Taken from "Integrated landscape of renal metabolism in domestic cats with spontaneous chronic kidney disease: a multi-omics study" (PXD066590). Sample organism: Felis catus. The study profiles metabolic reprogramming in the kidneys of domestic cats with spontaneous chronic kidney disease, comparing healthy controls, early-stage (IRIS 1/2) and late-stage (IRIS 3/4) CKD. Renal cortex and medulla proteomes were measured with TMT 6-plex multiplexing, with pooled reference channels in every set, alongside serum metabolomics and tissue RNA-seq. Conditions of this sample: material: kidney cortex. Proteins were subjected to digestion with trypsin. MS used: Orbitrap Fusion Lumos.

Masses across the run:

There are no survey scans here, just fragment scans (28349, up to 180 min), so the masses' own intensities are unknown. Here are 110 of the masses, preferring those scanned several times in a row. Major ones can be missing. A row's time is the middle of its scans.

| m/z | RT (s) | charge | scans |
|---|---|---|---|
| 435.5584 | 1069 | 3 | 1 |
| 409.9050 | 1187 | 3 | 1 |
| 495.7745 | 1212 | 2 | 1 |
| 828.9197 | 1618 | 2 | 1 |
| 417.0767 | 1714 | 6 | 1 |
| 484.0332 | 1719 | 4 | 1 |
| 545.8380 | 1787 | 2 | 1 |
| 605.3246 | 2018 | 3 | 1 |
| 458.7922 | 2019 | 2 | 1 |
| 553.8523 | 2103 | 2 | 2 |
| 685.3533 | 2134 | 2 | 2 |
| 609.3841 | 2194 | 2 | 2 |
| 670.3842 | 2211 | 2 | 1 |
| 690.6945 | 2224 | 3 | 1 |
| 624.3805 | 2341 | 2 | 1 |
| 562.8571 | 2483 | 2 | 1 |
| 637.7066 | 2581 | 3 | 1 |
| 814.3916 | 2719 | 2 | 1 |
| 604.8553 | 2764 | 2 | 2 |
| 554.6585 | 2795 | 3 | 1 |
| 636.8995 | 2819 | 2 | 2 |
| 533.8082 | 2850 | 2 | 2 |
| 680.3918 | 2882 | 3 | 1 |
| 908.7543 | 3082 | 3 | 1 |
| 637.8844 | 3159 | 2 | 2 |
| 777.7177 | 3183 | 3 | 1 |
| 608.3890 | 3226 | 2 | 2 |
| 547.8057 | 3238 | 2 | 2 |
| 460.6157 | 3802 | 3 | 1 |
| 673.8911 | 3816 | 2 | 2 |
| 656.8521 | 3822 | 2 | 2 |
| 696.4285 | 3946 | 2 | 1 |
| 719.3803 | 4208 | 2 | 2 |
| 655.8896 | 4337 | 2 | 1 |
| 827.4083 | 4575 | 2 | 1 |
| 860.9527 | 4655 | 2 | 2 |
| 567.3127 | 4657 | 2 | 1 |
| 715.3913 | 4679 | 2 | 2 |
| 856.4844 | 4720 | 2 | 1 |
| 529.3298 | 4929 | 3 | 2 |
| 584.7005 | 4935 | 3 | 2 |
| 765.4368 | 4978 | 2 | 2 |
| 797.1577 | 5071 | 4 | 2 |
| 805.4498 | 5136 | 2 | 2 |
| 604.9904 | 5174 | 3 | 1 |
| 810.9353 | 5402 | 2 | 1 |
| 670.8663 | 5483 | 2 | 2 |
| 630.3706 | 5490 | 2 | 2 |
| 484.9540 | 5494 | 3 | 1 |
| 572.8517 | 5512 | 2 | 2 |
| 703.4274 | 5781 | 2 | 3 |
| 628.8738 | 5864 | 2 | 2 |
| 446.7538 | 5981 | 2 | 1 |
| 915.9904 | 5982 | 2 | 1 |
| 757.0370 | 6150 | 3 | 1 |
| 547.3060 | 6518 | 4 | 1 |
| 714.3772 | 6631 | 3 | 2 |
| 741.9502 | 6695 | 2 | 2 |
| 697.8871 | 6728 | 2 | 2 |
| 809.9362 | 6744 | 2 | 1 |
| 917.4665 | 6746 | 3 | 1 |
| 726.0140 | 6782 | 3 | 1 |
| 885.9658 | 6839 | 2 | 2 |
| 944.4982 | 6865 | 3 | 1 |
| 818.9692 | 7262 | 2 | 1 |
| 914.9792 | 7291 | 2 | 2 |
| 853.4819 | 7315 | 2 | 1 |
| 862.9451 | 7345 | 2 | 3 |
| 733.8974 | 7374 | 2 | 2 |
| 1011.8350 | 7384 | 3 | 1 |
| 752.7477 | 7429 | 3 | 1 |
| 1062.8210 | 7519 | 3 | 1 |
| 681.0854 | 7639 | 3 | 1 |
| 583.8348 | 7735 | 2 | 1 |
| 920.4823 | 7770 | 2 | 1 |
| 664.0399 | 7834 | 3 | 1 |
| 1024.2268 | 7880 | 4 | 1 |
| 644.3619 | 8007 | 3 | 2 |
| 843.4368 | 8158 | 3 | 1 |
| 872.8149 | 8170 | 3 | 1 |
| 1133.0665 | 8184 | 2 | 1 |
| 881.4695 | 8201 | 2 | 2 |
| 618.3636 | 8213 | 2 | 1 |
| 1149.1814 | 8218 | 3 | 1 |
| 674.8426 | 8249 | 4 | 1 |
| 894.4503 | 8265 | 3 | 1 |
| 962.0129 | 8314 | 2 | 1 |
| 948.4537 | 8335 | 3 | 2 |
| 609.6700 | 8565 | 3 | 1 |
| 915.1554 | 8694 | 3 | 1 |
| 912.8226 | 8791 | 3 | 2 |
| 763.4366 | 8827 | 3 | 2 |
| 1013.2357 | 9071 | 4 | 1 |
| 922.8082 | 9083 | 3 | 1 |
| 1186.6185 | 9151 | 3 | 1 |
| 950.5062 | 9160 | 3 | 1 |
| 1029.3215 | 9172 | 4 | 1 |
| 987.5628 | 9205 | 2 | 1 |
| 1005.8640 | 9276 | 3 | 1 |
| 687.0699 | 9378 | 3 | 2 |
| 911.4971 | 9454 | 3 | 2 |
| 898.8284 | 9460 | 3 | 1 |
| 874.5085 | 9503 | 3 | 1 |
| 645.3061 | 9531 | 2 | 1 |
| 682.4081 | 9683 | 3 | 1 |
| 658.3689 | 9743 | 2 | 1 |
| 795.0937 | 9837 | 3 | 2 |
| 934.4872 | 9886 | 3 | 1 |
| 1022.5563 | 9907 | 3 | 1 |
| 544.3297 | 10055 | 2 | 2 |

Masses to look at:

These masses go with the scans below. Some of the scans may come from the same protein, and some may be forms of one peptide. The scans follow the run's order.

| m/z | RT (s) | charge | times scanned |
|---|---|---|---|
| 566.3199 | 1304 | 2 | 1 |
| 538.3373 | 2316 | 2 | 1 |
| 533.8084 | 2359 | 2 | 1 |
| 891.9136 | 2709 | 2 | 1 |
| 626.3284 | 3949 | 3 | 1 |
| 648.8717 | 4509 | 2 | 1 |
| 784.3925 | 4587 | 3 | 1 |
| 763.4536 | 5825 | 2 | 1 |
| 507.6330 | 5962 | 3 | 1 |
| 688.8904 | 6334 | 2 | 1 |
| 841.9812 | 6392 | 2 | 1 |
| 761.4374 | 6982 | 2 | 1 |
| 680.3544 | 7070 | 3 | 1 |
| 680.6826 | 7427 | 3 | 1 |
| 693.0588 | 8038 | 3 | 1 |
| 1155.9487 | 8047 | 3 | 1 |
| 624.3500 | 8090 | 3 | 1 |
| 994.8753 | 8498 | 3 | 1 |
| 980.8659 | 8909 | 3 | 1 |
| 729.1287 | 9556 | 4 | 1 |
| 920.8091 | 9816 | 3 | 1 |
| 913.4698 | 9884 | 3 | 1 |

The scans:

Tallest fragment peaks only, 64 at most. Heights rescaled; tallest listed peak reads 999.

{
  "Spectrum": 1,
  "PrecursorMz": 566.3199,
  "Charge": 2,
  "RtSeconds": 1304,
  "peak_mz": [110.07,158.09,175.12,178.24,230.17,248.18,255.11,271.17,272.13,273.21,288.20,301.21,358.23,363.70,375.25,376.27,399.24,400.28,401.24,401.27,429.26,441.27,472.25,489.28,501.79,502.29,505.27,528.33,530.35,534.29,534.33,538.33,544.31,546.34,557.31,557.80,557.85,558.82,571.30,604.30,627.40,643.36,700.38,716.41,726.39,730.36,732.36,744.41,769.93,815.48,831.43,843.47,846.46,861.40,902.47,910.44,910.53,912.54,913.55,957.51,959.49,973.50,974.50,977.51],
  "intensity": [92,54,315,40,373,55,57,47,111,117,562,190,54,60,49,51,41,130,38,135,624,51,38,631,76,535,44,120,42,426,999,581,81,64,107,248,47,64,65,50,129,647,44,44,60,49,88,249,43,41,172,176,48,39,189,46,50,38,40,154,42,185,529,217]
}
Annotated peaks:
* 158.09 = y1-NH3
* 175.12 = y1
* 230.17 = whole tag
* 272.13 = y2-NH3
* 273.21 = a1
* 301.21 = b1
* 400.28 = b2
* 472.25 = y4-NH3
* 489.28 = y4
* 528.33 = b3
* 557.31 = precursor-H2O²⁺
* 557.80 = precursor-NH3²⁺
* 604.30 = y5
* 643.36 = b4
* 716.41 = a5
* 726.39 = b5-H2O
* 732.36 = y6
* 744.41 = b5
* 815.48 = a6
* 831.43 = y7
* 843.47 = b6
Sequence: (tmt)-AVQDTVNR
Confidence in the match: 99%
Alternative assignments: none
Source protein: Carnitine palmitoyltransferase 1A (A0ABI8ASE5)

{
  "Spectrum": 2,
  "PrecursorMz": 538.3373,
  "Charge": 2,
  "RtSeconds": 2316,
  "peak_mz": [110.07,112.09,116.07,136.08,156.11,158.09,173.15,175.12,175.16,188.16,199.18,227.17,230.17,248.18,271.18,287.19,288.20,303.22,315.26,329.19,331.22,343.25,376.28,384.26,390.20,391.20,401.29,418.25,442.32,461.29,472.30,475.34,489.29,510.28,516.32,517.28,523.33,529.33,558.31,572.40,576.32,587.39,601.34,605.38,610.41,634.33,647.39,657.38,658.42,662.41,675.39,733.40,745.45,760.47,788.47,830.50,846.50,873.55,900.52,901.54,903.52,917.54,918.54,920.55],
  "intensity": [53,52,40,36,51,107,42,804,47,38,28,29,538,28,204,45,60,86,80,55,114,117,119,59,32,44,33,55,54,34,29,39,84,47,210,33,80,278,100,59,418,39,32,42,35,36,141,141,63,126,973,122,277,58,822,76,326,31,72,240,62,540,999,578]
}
Annotated peaks:
* 112.09 = immonium R-NH3
* 158.09 = y1-NH3
* 175.12 = y1
* 199.18 = internal-IL-CO
* 227.17 = internal-IL
* 230.17 = whole tag
* 271.18 = y2-NH3
* 288.20 = y2
* 303.22 = a1
* 331.22 = b1
* 384.26 = y3-NH3
* 401.29 = y3
* 418.25 = b2
* 461.29 = a3
* 489.29 = b3
* 529.33 = precursor-H2O²⁺
* 558.31 = b4-H2O
* 576.32 = b4
* 587.39 = y5
* 647.39 = a5
* 657.38 = b5-H2O
* 658.42 = y6
* 675.39 = b5
* 745.45 = y7
* 760.47 = a6
* 788.47 = b6
Sequence: (tmt)-TSASVILR
Confidence in the match: 99%
Alternative assignments: none
Source protein: T-complex protein 1 subunit alpha (TCP1, A0ABI7Z4U7)

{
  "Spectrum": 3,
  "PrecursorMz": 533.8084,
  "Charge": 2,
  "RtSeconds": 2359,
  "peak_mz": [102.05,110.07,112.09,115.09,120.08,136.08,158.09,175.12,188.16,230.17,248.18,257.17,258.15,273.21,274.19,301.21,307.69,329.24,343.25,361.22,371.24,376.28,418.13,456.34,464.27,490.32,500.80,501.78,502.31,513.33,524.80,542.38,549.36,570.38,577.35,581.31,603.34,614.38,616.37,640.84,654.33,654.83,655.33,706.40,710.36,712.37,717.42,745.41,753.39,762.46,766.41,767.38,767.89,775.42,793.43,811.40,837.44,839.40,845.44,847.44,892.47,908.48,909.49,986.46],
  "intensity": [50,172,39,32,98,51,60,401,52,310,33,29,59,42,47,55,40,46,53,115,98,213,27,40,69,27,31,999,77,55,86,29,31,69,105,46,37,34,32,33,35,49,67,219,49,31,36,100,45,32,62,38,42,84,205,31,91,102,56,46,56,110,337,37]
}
Annotated peaks:
* 102.05 = immonium E
* 112.09 = immonium R-NH3
* 136.08 = immonium Y
* 158.09 = y1-NH3
* 175.12 = y1
* 230.17 = whole tag
* 273.21 = a1
* 274.19 = y2
* 301.21 = b1
* 361.22 = y3
* 464.27 = b2
* 524.80 = precursor-H2O²⁺
* 549.36 = a3
* 577.35 = b3
* 603.34 = y5
* 706.40 = b4
* 766.41 = y6
* 775.42 = b5-H2O
* 793.43 = b5
Sequence: (tmt)-AYLESVR
Confidence in the match: 99%
Alternative assignments: none
Source protein: a variant or close relative of Carnitine palmitoyltransferase 1A (A0ABI8ASE5)

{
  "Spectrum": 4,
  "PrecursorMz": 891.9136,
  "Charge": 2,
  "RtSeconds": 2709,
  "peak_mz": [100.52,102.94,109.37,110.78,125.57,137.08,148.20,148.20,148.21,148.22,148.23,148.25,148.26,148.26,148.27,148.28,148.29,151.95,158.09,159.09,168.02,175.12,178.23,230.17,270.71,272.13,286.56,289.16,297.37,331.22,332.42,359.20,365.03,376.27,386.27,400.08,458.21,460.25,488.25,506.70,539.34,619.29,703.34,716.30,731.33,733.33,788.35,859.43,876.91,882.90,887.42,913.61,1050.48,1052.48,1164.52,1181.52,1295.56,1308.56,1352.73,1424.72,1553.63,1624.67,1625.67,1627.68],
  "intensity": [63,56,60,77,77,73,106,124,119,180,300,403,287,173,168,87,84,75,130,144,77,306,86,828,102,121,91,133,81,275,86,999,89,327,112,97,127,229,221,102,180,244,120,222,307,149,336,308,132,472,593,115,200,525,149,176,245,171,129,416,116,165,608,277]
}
Annotated peaks:
* 158.09 = y1-NH3
* 159.09 = immonium W
* 175.12 = y1
* 230.17 = whole tag
* 272.13 = y3-NH3
* 289.16 = y3
* 331.22 = a1
* 458.21 = y4-NH3
* 460.25 = a2
* 488.25 = b2
* 619.29 = y6
* 703.34 = a4
* 716.30 = y7-NH3
* 731.33 = b4
* 733.33 = y7
* 788.35 = b5
* 859.43 = a6
* 882.90 = precursor-H2O²⁺
* 887.42 = b6
* 1050.48 = b7
* 1052.48 = y10
* 1164.52 = b8
* 1181.52 = y11
* 1295.56 = y12
* 1308.56 = b10
Sequence: (tmt)-EENEGVYNGSWGGR
Confidence in the match: 99%
Alternative assignments: none
Source protein: aldehyde dehydrogenase (NAD(+)) (ALDH7A1, A0ABI7ZXA3)

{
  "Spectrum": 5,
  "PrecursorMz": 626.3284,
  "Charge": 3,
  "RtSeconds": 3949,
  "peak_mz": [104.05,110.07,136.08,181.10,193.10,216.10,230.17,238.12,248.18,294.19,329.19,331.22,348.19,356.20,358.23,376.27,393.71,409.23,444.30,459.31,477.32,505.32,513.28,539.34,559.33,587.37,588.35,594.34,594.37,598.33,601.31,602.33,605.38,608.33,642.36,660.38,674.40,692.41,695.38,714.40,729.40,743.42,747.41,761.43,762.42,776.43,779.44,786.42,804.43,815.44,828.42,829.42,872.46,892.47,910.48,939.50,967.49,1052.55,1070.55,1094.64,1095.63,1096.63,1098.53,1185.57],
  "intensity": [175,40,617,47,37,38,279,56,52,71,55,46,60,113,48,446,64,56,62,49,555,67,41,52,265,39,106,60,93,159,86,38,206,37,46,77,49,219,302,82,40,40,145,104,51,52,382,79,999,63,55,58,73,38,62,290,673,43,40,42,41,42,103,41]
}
Annotated peaks:
* 104.05 = immonium M
* 136.08 = immonium Y
* 216.10 = internal-SQ
* 230.17 = whole tag
* 294.19 = y3-H2O²⁺
* 331.22 = b1
* 376.27 = y1
* 444.30 = b2
* 459.31 = y2-H2O
* 477.32 = y2
* 559.33 = b3
* 587.37 = y3-H2O
* 588.35 = y3-NH3
* 605.38 = y3
* 642.36 = b4-H2O
* 660.38 = b4
* 674.40 = y4-H2O
* 692.41 = y4
* 729.40 = b5-H2O
* 747.41 = b5
* 761.43 = y5-H2O
* 762.42 = y5-NH3
* 776.43 = a6
* 779.44 = y5
* 786.42 = b6-H2O
* 804.43 = b6
* 892.47 = y6-H2O
* 910.48 = y6
* 939.50 = a7
* 967.49 = b7
* 1098.53 = b8
* 1185.57 = b9
Sequence: (tmt)-TLDTSGYMSSQTK(tmt)
Confidence in the match: 99%
Alternative assignments: none
Source protein: Carnitine palmitoyltransferase 1A (A0ABI8ASE5)

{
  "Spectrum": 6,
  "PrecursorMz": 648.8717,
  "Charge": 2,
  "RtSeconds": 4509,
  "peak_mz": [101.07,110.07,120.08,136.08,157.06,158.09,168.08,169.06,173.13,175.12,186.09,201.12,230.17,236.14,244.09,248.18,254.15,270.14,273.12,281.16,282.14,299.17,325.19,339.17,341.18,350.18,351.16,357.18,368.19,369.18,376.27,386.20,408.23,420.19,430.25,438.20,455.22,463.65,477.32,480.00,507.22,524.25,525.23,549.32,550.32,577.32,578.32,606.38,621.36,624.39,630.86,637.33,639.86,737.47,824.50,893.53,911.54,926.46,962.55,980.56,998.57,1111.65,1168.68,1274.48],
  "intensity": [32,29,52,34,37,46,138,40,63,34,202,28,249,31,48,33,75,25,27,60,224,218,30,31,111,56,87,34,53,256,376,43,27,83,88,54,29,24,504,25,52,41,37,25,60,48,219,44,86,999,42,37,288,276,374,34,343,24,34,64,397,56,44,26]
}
Annotated peaks:
* 101.07 = a1
* 120.08 = immonium F
* 158.09 = a2
* 168.08 = b2-H2O
* 169.06 = b2-NH3
* 173.13 = internal-LS-CO
* 186.09 = b2
* 201.12 = internal-LS
* 230.17 = whole tag
* 281.16 = b3-H2O
* 282.14 = b3-NH3
* 299.17 = b3
* 368.19 = b4-H2O
* 369.18 = b4-NH3
* 376.27 = y1
* 386.20 = b4
* 455.22 = b5-H2O
* 477.32 = y2
* 606.38 = y3-H2O
* 624.39 = y3
* 639.86 = precursor-H2O²⁺
* 737.47 = y4
* 824.50 = y5
* 893.53 = y6-H2O
* 911.54 = y6
* 980.56 = y7-H2O
* 998.57 = y7
* 1111.65 = y8
* 1168.68 = y9
Sequence: QGLSSSIFTK(tmt)
Confidence in the match: 99%
Alternative assignments: none
Source protein: aldehyde dehydrogenase (NAD(+)) (ALDH7A1, A0ABI7ZXA3)

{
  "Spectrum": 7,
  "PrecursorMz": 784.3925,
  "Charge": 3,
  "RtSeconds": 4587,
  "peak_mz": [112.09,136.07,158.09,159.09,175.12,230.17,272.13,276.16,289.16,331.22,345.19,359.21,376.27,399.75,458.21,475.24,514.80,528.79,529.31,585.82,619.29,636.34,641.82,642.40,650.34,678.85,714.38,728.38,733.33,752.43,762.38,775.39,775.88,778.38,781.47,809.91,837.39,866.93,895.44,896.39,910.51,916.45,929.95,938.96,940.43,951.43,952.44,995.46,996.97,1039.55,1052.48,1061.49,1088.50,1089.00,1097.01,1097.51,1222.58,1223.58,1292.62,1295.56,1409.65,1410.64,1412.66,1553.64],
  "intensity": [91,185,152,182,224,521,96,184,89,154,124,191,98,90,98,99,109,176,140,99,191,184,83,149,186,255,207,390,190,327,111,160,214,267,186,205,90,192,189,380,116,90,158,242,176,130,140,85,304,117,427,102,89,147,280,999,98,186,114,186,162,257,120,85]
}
Relative to scan 4, this peptide measures about 568.34 Da heavier. Shared peaks include that scan's y1, y3, y6, y7, y10 and y12.
Annotated peaks:
* 112.09 = immonium R-NH3
* 136.07 = immonium Y
* 158.09 = y1-NH3
* 159.09 = immonium W
* 175.12 = y1
* 230.17 = whole tag
* 272.13 = y3-NH3
* 289.16 = y3
* 331.22 = a1
* 359.21 = b1
* 399.75 = b5²⁺
* 458.21 = y4-NH3
* 475.24 = y4
* 528.79 = b7²⁺
* 529.31 = b3
* 585.82 = b8²⁺
* 619.29 = y6
* 641.82 = b9-NH3²⁺
* 642.40 = b4
* 650.34 = b9²⁺
* 678.85 = b10²⁺
* 728.38 = b11²⁺
* 733.33 = y7
* 778.38 = precursor-H2O³⁺
* 781.47 = b5-NH3
* 809.91 = b12²⁺
* 866.93 = b13²⁺
* 895.44 = b14²⁺
* 896.39 = y8
* 910.51 = b6-NH3
* 929.95 = b15-H2O²⁺
* 938.96 = b15²⁺
* 940.43 = y17²⁺
* 995.46 = y9
* 996.97 = y18²⁺
* 1039.55 = b7-NH3
* 1052.48 = y10
* 1295.56 = y12
* 1553.64 = y14
Sequence: (tmt)-ELGLREENEGVYNGSWGGR
Confidence in the match: 99%
Alternative assignments: none
Source protein: aldehyde dehydrogenase (NAD(+)) (ALDH7A1, A0ABI7ZXA3)

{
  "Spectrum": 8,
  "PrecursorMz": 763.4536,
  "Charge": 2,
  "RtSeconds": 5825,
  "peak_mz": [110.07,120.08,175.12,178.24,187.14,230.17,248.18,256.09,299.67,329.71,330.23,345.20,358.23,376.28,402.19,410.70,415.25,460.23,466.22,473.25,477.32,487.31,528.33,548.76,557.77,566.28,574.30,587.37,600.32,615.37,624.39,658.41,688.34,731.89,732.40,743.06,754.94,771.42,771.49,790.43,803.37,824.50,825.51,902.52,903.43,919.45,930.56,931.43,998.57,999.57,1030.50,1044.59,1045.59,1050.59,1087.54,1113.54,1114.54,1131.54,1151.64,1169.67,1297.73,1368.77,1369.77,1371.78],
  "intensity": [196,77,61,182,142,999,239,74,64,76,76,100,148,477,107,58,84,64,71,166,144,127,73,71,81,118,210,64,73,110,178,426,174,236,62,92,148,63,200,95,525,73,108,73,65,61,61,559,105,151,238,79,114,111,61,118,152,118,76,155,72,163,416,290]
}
Relative to scan 6, the neutral mass is about 229.16 Da heavier. Recurring here: scan 6's y1, y2, y3, y5 and y7. Moved by the same mass: that scan's b2 to 415.25, b3 to 528.33, b4 to 615.37.
Annotated peaks:
* 120.08 = immonium F
* 230.17 = whole tag
* 330.23 = a1
* 358.23 = b1
* 376.28 = y1
* 415.25 = b2
* 477.32 = y2
* 528.33 = b3
* 587.37 = a4
* 615.37 = b4
* 624.39 = y3
* 754.94 = precursor-NH3²⁺
* 771.42 = b6-H2O
* 824.50 = y5
* 902.52 = b7
* 998.57 = y7
Sequence: (tmt)-QGLSSSIFTK(tmt)
Confidence in the match: 99%
Alternative assignments: none
Source protein: aldehyde dehydrogenase (NAD(+)) (ALDH7A1, A0ABI7ZXA3)

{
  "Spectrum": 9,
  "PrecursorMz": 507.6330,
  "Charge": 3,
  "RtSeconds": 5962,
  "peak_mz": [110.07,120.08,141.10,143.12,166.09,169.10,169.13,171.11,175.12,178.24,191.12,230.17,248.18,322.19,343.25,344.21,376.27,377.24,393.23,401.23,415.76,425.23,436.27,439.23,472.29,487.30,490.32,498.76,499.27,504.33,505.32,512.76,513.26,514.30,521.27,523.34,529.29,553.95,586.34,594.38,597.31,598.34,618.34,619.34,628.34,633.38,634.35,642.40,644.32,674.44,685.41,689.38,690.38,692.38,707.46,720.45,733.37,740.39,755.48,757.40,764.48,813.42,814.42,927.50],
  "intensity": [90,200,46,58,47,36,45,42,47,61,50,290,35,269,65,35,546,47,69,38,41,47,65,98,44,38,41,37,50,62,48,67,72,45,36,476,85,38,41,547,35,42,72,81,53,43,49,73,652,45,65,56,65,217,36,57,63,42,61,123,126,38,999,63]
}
Annotated peaks:
* 120.08 = immonium F
* 143.12 = internal-LG-CO
* 171.11 = internal-LG
* 230.17 = whole tag
* 344.21 = b1
* 376.27 = y1
* 393.23 = y9³⁺
* 401.23 = b2
* 523.34 = y2
* 529.29 = b3
* 594.38 = y3
* 644.32 = b4
* 707.46 = y4
* 757.40 = b5
* 764.48 = y5
* 814.42 = b6
* 927.50 = b7
Sequence: (tmt)-NGQDLGIAFK(tmt)
Confidence in the match: 99%
Alternative assignments: none
Source protein: Uncharacterized protein (HNRNPU, A0ABI7WLZ7)

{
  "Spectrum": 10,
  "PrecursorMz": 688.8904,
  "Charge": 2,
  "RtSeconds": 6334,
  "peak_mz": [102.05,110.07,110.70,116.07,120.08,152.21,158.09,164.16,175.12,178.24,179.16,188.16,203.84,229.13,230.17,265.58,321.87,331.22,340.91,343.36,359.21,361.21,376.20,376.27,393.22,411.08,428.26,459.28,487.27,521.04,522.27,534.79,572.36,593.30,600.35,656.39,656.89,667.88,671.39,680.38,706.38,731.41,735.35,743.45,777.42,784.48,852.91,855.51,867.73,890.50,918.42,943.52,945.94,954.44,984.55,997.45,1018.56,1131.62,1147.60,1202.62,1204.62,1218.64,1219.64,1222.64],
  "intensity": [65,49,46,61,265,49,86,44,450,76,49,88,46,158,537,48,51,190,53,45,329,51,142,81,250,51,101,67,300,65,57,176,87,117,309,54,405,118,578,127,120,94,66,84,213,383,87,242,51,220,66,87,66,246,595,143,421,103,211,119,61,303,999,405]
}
Annotated peaks:
* 102.05 = immonium E
* 120.08 = immonium F
* 158.09 = y1-NH3
* 175.12 = y1
* 229.13 = y2-NH3
* 230.17 = whole tag
* 331.22 = a1
* 359.21 = b1
* 376.20 = y3-NH3
* 393.22 = y3
* 459.28 = a2
* 487.27 = b2
* 522.27 = y4
* 572.36 = a3
* 593.30 = y5
* 600.35 = b3
* 671.39 = b4
* 680.38 = precursor-NH3²⁺
* 706.38 = y6
* 777.42 = y7
* 784.48 = b5
* 855.51 = b6
* 890.50 = y8
* 984.55 = b7
* 1018.56 = y9
* 1131.62 = b8
Sequence: (tmt)-EQLAIAEFAR
Confidence in the match: 99%
Alternative assignments: none
Source protein: T-complex protein 1 subunit alpha (TCP1, A0ABI7Z4U7)

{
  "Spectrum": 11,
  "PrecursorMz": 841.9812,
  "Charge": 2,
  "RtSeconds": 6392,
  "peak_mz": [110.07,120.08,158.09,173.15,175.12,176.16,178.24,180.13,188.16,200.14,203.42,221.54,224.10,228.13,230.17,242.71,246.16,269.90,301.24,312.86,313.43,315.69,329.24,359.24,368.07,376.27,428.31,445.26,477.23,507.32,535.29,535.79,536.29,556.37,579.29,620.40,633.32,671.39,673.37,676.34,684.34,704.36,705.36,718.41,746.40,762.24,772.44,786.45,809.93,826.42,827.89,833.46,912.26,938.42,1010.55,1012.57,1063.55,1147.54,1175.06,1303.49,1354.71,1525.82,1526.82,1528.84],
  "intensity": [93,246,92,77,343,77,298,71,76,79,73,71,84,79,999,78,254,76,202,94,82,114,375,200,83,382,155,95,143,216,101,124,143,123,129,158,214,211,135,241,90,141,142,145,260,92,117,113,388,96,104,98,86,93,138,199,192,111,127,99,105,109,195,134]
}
Annotated peaks:
* 230.17 = whole tag
* 301.24 = a1
* 329.24 = b1
* 376.27 = y1
* 428.31 = b2
* 507.32 = y2
* 556.37 = b3
* 620.40 = y3
* 671.39 = b4
* 772.44 = b5
* 1012.57 = y6
* 1063.55 = b7
* 1354.71 = y9
Sequence: (tmt)-VVQDTYQIMK(tmt)
Confidence in the match: 99%
Alternative assignments: none
Source protein: Hepatocyte growth factor-regulated tyrosine kinase substrate (HGS, A0ABI7ZP91)

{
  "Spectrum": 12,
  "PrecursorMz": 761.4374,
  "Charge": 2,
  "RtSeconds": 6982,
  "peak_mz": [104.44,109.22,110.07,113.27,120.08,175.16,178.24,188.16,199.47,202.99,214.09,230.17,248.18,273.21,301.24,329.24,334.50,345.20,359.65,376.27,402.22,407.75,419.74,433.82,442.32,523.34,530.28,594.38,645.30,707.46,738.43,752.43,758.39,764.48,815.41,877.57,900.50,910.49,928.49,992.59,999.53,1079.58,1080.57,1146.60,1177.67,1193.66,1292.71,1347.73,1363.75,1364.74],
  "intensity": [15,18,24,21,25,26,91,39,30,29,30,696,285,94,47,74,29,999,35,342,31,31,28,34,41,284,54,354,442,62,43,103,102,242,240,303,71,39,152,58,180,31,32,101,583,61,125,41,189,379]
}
Against scan 9, this peptide measures about 0.98 Da heavier. Recurring here: scan 9's y1, y2, y3, y4 and y5. Shifted by that mass: scan 9's b1 to 345.20, b2 to 402.22, b3 to 530.28, b4 to 645.30, b5 to 758.39.
Annotated peaks:
* 120.08 = immonium F
* 230.17 = whole tag
* 345.20 = b1
* 376.27 = y1
* 402.22 = b2
* 523.34 = y2
* 530.28 = b3
* 594.38 = y3
* 645.30 = b4
* 707.46 = y4
* 752.43 = precursor-H2O²⁺
* 758.39 = b5
* 764.48 = y5
* 815.41 = b6
* 877.57 = y6
* 900.50 = a7
* 928.49 = b7
* 992.59 = y7
* 999.53 = b8
* 1146.60 = b9
* 1177.67 = y9
Sequence: (tmt)-N(deam)GQDLGIAFK(tmt)
Confidence in the match: 99%
Alternative assignments: none
Source protein: Uncharacterized protein (HNRNPU, A0ABI7WLZ7)

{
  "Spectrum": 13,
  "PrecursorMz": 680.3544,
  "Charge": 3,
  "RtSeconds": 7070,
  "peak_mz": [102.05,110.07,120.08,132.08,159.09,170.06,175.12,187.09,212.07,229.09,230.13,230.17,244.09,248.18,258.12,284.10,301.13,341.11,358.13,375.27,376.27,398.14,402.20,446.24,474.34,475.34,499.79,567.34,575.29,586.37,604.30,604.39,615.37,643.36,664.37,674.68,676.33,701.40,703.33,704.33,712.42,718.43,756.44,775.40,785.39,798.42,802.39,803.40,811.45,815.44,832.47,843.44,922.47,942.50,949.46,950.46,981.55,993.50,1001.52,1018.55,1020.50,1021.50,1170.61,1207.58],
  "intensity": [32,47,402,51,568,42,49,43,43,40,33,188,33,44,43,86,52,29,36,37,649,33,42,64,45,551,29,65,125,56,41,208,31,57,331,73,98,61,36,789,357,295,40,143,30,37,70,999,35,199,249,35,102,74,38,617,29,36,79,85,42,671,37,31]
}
Annotated peaks:
* 102.05 = immonium E
* 120.08 = immonium F
* 159.09 = immonium W
* 229.09 = internal-NN
* 230.13 = internal-AW-CO
* 230.17 = whole tag
* 244.09 = internal-NE
* 258.12 = internal-AW
* 301.13 = internal-WN
* 358.13 = internal-NNE
* 376.27 = y1
* 446.24 = b2
* 475.34 = y2
* 575.29 = b3
* 586.37 = y3-H2O
* 604.39 = y3
* 674.68 = precursor-NH3³⁺
* 676.33 = a4
* 701.40 = y4-NH3
* 704.33 = b4
* 718.43 = y4
* 775.40 = a5
* 785.39 = b5-H2O
* 803.40 = b5
* 815.44 = y5-NH3
* 832.47 = y5
* 922.47 = a6
* 950.46 = b6
* 993.50 = a7
* 1001.52 = y6-NH3
* 1018.55 = y6
* 1021.50 = b7
* 1207.58 = b8
Sequence: (tmt)-SEEEVFAWNNEVK(tmt)
Confidence in the match: 99%
Alternative assignments: none
Source protein: aldehyde dehydrogenase (NAD(+)) (ALDH7A1, A0ABI7ZXA3)

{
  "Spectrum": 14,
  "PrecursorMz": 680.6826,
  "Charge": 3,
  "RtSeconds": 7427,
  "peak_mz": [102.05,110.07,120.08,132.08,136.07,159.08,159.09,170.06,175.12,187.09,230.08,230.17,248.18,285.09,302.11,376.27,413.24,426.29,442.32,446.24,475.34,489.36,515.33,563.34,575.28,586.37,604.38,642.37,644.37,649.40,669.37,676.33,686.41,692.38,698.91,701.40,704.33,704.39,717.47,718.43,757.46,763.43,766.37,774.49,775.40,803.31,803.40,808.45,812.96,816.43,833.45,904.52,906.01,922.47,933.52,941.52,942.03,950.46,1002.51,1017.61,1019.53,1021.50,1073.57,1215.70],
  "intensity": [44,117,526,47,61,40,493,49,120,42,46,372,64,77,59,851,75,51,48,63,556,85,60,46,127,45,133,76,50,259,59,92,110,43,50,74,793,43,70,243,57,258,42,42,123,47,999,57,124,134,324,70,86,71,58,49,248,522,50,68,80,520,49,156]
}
Relative to scan 13, this peptide measures about 0.98 Da heavier. Shared peaks include that scan's b4, b5, b6, b7, y1, y2, y3 and y4. Shifted by that mass: scan 13's y5 to 833.45, y6 to 1019.53.
Annotated peaks:
* 102.05 = immonium E
* 120.08 = immonium F
* 159.09 = immonium W
* 230.08 = internal-N(deam)N
* 230.17 = whole tag
* 302.11 = internal-WN(deam)
* 376.27 = y1
* 446.24 = b2
* 475.34 = y2
* 575.28 = b3
* 586.37 = y3-H2O
* 604.38 = y3
* 676.33 = a4
* 701.40 = y4-NH3
* 704.33 = b4
* 718.43 = y4
* 775.40 = a5
* 803.40 = b5
* 816.43 = y5-NH3
* 833.45 = y5
* 922.47 = a6
* 950.46 = b6
* 1002.51 = y6-NH3
* 1019.53 = y6
* 1021.50 = b7
Sequence: (tmt)-SEEEVFAWN(deam)NEVK(tmt)
Confidence in the match: 95%
Alternative assignments: none
Source protein: aldehyde dehydrogenase (NAD(+)) (ALDH7A1, A0ABI7ZXA3)

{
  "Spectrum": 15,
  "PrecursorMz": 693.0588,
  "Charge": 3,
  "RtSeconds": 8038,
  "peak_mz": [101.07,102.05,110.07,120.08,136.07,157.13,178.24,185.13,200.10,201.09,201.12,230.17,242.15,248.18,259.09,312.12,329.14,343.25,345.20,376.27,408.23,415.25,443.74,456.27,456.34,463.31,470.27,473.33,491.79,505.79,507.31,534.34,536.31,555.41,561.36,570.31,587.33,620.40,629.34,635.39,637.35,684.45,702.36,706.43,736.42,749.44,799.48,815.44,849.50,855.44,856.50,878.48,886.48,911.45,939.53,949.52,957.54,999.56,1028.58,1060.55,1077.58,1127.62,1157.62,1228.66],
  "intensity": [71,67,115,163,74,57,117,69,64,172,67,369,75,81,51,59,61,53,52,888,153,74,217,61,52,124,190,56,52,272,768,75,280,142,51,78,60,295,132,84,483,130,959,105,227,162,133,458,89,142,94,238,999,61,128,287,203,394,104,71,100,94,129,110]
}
Annotated peaks:
* 102.05 = immonium E
* 230.17 = whole tag
* 343.25 = b1
* 376.27 = y1
* 456.34 = b2
* 536.31 = y2
* 555.41 = b3
* 637.35 = y3
* 684.45 = b4
* 736.42 = y4
* 799.48 = b5
* 849.50 = y5
* 856.50 = b6
* 939.53 = b7-H2O
* 957.54 = b7
* 1028.58 = b8
* 1157.62 = b9
* 1228.66 = b10
Sequence: (tmt)-LLVEDGTAEALVTC(cam)K(tmt)
Confidence in the match: 99%
Alternative assignments: none
Source protein: CST complex subunit CTC1 (CTC1, A0ABI8AJV6)

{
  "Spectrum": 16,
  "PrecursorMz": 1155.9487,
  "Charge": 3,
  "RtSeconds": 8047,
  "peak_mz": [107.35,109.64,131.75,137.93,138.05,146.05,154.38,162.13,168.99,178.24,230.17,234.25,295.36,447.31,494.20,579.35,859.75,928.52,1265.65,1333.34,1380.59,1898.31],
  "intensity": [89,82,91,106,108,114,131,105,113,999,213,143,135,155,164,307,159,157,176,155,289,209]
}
Annotated peaks:
* 230.17 = whole tag
* 447.31 = y2
* 579.35 = b6²⁺
* 928.52 = b13²⁺
* 1265.65 = b20²⁺
Sequence: (tmt)-VLEDNK(tmt)LPGAIC(cam)SLTC(cam)GGADIGTAM(ox)AK(tmt)
Confidence in the match: 60%
Alternative assignments: none
Source protein: aldehyde dehydrogenase (NAD(+)) (ALDH7A1, A0ABI7ZXA3), if the peptide is right

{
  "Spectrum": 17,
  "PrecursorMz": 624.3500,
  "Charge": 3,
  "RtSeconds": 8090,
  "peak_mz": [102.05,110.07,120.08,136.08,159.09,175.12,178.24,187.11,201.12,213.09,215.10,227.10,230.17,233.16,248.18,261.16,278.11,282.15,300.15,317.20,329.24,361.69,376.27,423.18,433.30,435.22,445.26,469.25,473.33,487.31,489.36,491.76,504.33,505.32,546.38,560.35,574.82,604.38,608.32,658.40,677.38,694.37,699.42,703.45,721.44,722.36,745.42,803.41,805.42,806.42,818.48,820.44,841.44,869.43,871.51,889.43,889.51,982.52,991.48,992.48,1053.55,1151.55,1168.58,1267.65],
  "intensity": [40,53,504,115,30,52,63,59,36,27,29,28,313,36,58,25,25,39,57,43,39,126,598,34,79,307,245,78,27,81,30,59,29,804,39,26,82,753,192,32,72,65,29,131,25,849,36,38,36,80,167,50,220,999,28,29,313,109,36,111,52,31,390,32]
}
Annotated peaks:
* 102.05 = immonium E
* 120.08 = immonium F
* 136.08 = immonium Y
* 187.11 = internal-DV-CO
* 215.10 = internal-DV
* 230.17 = whole tag
* 233.16 = internal-FI-CO
* 261.16 = internal-FI
* 278.11 = internal-YN
* 300.15 = internal-IAD
* 317.20 = b1
* 376.27 = y1
* 445.26 = b2
* 487.31 = y2-H2O
* 505.32 = y2
* 604.38 = y3
* 608.32 = b3
* 694.37 = a4
* 703.45 = y4
* 722.36 = b4
* 818.48 = y5
* 841.44 = a5
* 869.43 = b5
* 871.51 = y6-H2O
* 889.51 = y6
* 982.52 = b6
* 1053.55 = b7
* 1151.55 = b8-NH3
* 1168.58 = b8
* 1267.65 = b9
Sequence: (tmt)-SQYNFIADVVEK(tmt)
Confidence in the match: 99%
Alternative assignments: none
Source protein: PDZ domain-containing protein (HTRA2, A0ABI7YKA2)

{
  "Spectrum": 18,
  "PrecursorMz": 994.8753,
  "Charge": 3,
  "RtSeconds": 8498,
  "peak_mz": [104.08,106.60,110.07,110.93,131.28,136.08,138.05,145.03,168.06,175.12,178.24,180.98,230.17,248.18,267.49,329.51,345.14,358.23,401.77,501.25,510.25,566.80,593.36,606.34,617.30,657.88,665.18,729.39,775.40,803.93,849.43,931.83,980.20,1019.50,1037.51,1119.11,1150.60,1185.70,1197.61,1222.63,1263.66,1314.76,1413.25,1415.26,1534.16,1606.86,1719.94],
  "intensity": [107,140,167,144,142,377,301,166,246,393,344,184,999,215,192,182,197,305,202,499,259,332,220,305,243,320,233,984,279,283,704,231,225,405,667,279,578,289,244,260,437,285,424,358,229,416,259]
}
Annotated peaks:
* 136.08 = immonium Y
* 175.12 = y1
* 230.17 = whole tag
* 345.14 = internal-TQD
* 358.23 = b2
* 593.36 = y8²⁺
* 606.34 = b4
* 657.88 = y9²⁺
* 729.39 = y6
* 803.93 = y11²⁺
* 849.43 = b6
* 1019.50 = b8-H2O
* 1037.51 = b8
* 1119.11 = b16-NH3²⁺
* 1150.60 = b9
* 1263.66 = b10
* 1606.86 = y11
* 1719.94 = y12
Sequence: (tmt)-AGFTQDTSLILYEEVK(tmt)PNLTER
Confidence in the match: 99%
Alternative assignments: none
Source protein: Ubiquitin carboxyl-terminal hydrolase 7 (USP7, A0ABI7WNU8)

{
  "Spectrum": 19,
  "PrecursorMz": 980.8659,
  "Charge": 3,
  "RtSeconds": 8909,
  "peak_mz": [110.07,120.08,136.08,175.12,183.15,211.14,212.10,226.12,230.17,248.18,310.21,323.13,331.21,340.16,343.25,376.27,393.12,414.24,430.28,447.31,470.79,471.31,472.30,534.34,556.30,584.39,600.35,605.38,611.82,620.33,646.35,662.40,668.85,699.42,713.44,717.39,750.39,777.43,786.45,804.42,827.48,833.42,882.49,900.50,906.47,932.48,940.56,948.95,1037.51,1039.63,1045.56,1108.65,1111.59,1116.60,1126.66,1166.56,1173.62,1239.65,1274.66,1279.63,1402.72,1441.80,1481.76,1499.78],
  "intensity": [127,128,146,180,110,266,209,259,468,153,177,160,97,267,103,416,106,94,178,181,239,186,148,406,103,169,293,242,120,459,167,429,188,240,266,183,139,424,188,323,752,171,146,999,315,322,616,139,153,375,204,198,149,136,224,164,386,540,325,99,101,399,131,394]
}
Annotated peaks:
* 175.12 = y1
* 226.12 = internal-PQ
* 230.17 = whole tag
* 331.21 = y3
* 343.25 = b1
* 430.28 = y4
* 472.30 = b2
* 600.35 = b3
* 646.35 = y6
* 713.44 = b4
* 717.39 = y7
* 750.39 = y15²⁺
* 804.42 = y8
* 827.48 = b5
* 932.48 = y9
* 940.56 = b6
* 1039.63 = b7
* 1045.56 = y10
* 1108.65 = b8-H2O
* 1116.60 = y11
* 1126.66 = b8
* 1173.62 = y12
* 1274.66 = y13
* 1402.72 = y14
* 1441.80 = b11
* 1481.76 = y15-H2O
* 1499.78 = y15
Sequence: (tmt)-LEQLNLVSLSDPQTGALQSASEVGVR
Confidence in the match: 99%
Alternative assignments: none
Source protein: Ig-like domain-containing protein (HAVCR1, A0ABI7WYF3)

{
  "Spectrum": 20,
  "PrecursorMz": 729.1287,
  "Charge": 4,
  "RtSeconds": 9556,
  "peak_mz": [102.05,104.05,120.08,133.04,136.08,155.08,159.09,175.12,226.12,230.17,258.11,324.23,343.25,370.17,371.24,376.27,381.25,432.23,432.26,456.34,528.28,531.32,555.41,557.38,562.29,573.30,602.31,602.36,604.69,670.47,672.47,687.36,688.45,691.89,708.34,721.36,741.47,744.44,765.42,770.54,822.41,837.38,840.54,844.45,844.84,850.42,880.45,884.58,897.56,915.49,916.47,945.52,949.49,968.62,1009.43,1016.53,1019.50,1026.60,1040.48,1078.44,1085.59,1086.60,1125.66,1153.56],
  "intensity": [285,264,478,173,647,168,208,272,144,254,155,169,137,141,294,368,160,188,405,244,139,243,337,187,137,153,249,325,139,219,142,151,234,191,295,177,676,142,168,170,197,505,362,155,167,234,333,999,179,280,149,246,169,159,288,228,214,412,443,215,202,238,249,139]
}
Annotated peaks:
* 102.05 = immonium E
* 133.04 = immonium C(cam)
* 136.08 = immonium Y
* 175.12 = y1
* 230.17 = whole tag
* 343.25 = b1
* 432.26 = y4
* 456.34 = b2
* 531.32 = y5
* 555.41 = b3
* 602.36 = y6
* 741.47 = b5
* 765.42 = y7
* 840.54 = b6
* 880.45 = y8
* 897.56 = b7
* 1026.60 = b8
* 1040.48 = y9
* 1125.66 = b9
* 1153.56 = y10
Sequence: (tmt)-ILVEGVGEVQEYVDIC(cam)DYAVGLSR at M+1
Confidence in the match: 99%
Alternative assignments: none
Source protein: aldehyde dehydrogenase (NAD(+)) (ALDH7A1, A0ABI7ZXA3)

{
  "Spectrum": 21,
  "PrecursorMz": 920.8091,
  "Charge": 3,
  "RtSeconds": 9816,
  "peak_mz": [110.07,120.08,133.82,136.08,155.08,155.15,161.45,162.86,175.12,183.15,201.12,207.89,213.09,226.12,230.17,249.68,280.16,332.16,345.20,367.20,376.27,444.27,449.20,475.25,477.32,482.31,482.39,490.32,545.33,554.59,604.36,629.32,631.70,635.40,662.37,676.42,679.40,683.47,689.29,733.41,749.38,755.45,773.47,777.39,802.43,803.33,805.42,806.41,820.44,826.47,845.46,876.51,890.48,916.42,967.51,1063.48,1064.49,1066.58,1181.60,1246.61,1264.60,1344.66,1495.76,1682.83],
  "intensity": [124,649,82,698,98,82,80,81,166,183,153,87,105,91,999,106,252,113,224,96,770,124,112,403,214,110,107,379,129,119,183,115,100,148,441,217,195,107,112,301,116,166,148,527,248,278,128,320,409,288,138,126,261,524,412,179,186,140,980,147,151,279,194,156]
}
Annotated peaks:
* 120.08 = immonium F
* 136.08 = immonium Y
* 230.17 = whole tag
* 376.27 = y1
* 449.20 = internal-SFVD
* 490.32 = y2
* 604.36 = b3
* 662.37 = y4
* 733.41 = b4
* 777.39 = y5
* 802.43 = b5-H2O
* 806.41 = y19³⁺
* 820.44 = b5
* 890.48 = y6
* 967.51 = b6
* 1066.58 = b7
* 1181.60 = b8
* 1344.66 = b9
Sequence: (tmt)-NIFESFVDYVAVEQLDGDNK(tmt)
Confidence in the match: 99%
Alternative assignments: none
Source protein: Ubiquitin carboxyl-terminal hydrolase 7 (USP7, A0ABI7WNU8)

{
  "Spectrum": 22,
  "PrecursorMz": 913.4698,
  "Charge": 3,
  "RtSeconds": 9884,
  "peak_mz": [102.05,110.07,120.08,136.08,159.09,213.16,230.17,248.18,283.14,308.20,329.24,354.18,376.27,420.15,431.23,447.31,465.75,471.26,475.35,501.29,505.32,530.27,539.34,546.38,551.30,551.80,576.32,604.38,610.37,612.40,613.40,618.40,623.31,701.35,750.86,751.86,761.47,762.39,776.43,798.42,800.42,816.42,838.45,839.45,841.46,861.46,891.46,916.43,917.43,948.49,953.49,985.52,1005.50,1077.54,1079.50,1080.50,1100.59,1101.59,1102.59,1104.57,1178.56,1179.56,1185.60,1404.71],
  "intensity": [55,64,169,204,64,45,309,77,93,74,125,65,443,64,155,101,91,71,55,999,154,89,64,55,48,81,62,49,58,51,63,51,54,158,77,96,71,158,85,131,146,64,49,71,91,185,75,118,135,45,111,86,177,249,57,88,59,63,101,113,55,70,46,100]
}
Annotated peaks:
* 102.05 = immonium E
* 159.09 = immonium W
* 230.17 = whole tag
* 376.27 = y1
* 505.32 = y2
* 576.32 = b4
* 604.38 = y3
* 762.39 = b5
* 776.43 = y5
* 861.46 = b6
* 891.46 = y6
* 948.49 = b7
* 1005.50 = y7
* 1077.54 = b8
* 1104.57 = y8
* 1404.71 = b11
Sequence: (tmt)-SGTTWVSEIVDMVVNN(deam)GDVEK(tmt)
Confidence in the match: 98%
Alternative assignments: none
Source protein: Sulfotransferase (SULT1B1, M3W895)

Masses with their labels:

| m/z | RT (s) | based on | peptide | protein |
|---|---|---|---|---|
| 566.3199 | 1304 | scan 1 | (tmt)-AVQDTVNR | Carnitine palmitoyltransferase 1A (A0ABI8ASE5) |
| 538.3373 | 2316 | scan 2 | (tmt)-TSASVILR | TCP1 |
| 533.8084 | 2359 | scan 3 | (tmt)-AYLESVR | a variant or close relative of Carnitine palmitoyltransferase 1A (A0ABI8ASE5) |
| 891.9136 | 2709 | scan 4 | (tmt)-EENEGVYNGSWGGR | ALDH7A1 |
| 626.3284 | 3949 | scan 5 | (tmt)-TLDTSGYMSSQTK(tmt) | Carnitine palmitoyltransferase 1A (A0ABI8ASE5) |
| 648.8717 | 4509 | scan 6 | QGLSSSIFTK(tmt) | ALDH7A1 |
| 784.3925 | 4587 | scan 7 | (tmt)-ELGLREENEGVYNGSWGGR | ALDH7A1 |
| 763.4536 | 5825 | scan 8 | (tmt)-QGLSSSIFTK(tmt) | ALDH7A1 |
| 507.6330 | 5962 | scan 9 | (tmt)-NGQDLGIAFK(tmt) | HNRNPU |
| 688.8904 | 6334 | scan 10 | (tmt)-EQLAIAEFAR | TCP1 |
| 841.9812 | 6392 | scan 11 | (tmt)-VVQDTYQIMK(tmt) | HGS |
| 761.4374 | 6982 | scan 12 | (tmt)-N(deam)GQDLGIAFK(tmt) | HNRNPU |
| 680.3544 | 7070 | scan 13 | (tmt)-SEEEVFAWNNEVK(tmt) | ALDH7A1 |
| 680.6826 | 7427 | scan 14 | (tmt)-SEEEVFAWN(deam)NEVK(tmt) | ALDH7A1 |
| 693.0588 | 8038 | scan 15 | (tmt)-LLVEDGTAEALVTC(cam)K(tmt) | CTC1 |
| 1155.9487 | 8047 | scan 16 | (tmt)-VLEDNK(tmt)LPGAIC(cam)SLTC(cam)GGADIGTAM(ox)AK(tmt) (uncertain) | ALDH7A1, if the peptide is right |
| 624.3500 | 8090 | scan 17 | (tmt)-SQYNFIADVVEK(tmt) | HTRA2 |
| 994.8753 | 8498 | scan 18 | (tmt)-AGFTQDTSLILYEEVK(tmt)PNLTER | USP7 |
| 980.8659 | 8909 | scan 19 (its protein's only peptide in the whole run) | (tmt)-LEQLNLVSLSDPQTGALQSASEVGVR | HAVCR1 (rests on one peptide) |
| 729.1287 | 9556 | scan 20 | (tmt)-ILVEGVGEVQEYVDIC(cam)DYAVGLSR at M+1 | ALDH7A1 |
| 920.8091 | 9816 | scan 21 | (tmt)-NIFESFVDYVAVEQLDGDNK(tmt) | USP7 |
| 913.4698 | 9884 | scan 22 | (tmt)-SGTTWVSEIVDMVVNN(deam)GDVEK(tmt) | SULT1B1 |

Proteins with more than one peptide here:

- Scans 1, 3 and 5: 3 peptides of Carnitine palmitoyltransferase 1A (A0ABI8ASE5) or of its close relatives.
- Scans 2 and 10: 2 peptides of T-complex protein 1 subunit alpha (TCP1, A0ABI7Z4U7). These scans cover residues 385-392 and 448-457 of its 570 residues.
- Scans 4, 6, 7, 8, 13, 14 and 20: 5 peptides of aldehyde dehydrogenase (NAD(+)) (ALDH7A1, A0ABI7ZXA3). These scans cover residues 119-137, 214-237 and 515-537 of its 614 residues. Scan 16 may belong here too.
- Scans 18 and 21: 2 peptides of Ubiquitin carboxyl-terminal hydrolase 7 (USP7, A0ABI7WNU8). These scans cover residues 364-383 and 729-750 of its 1107 residues.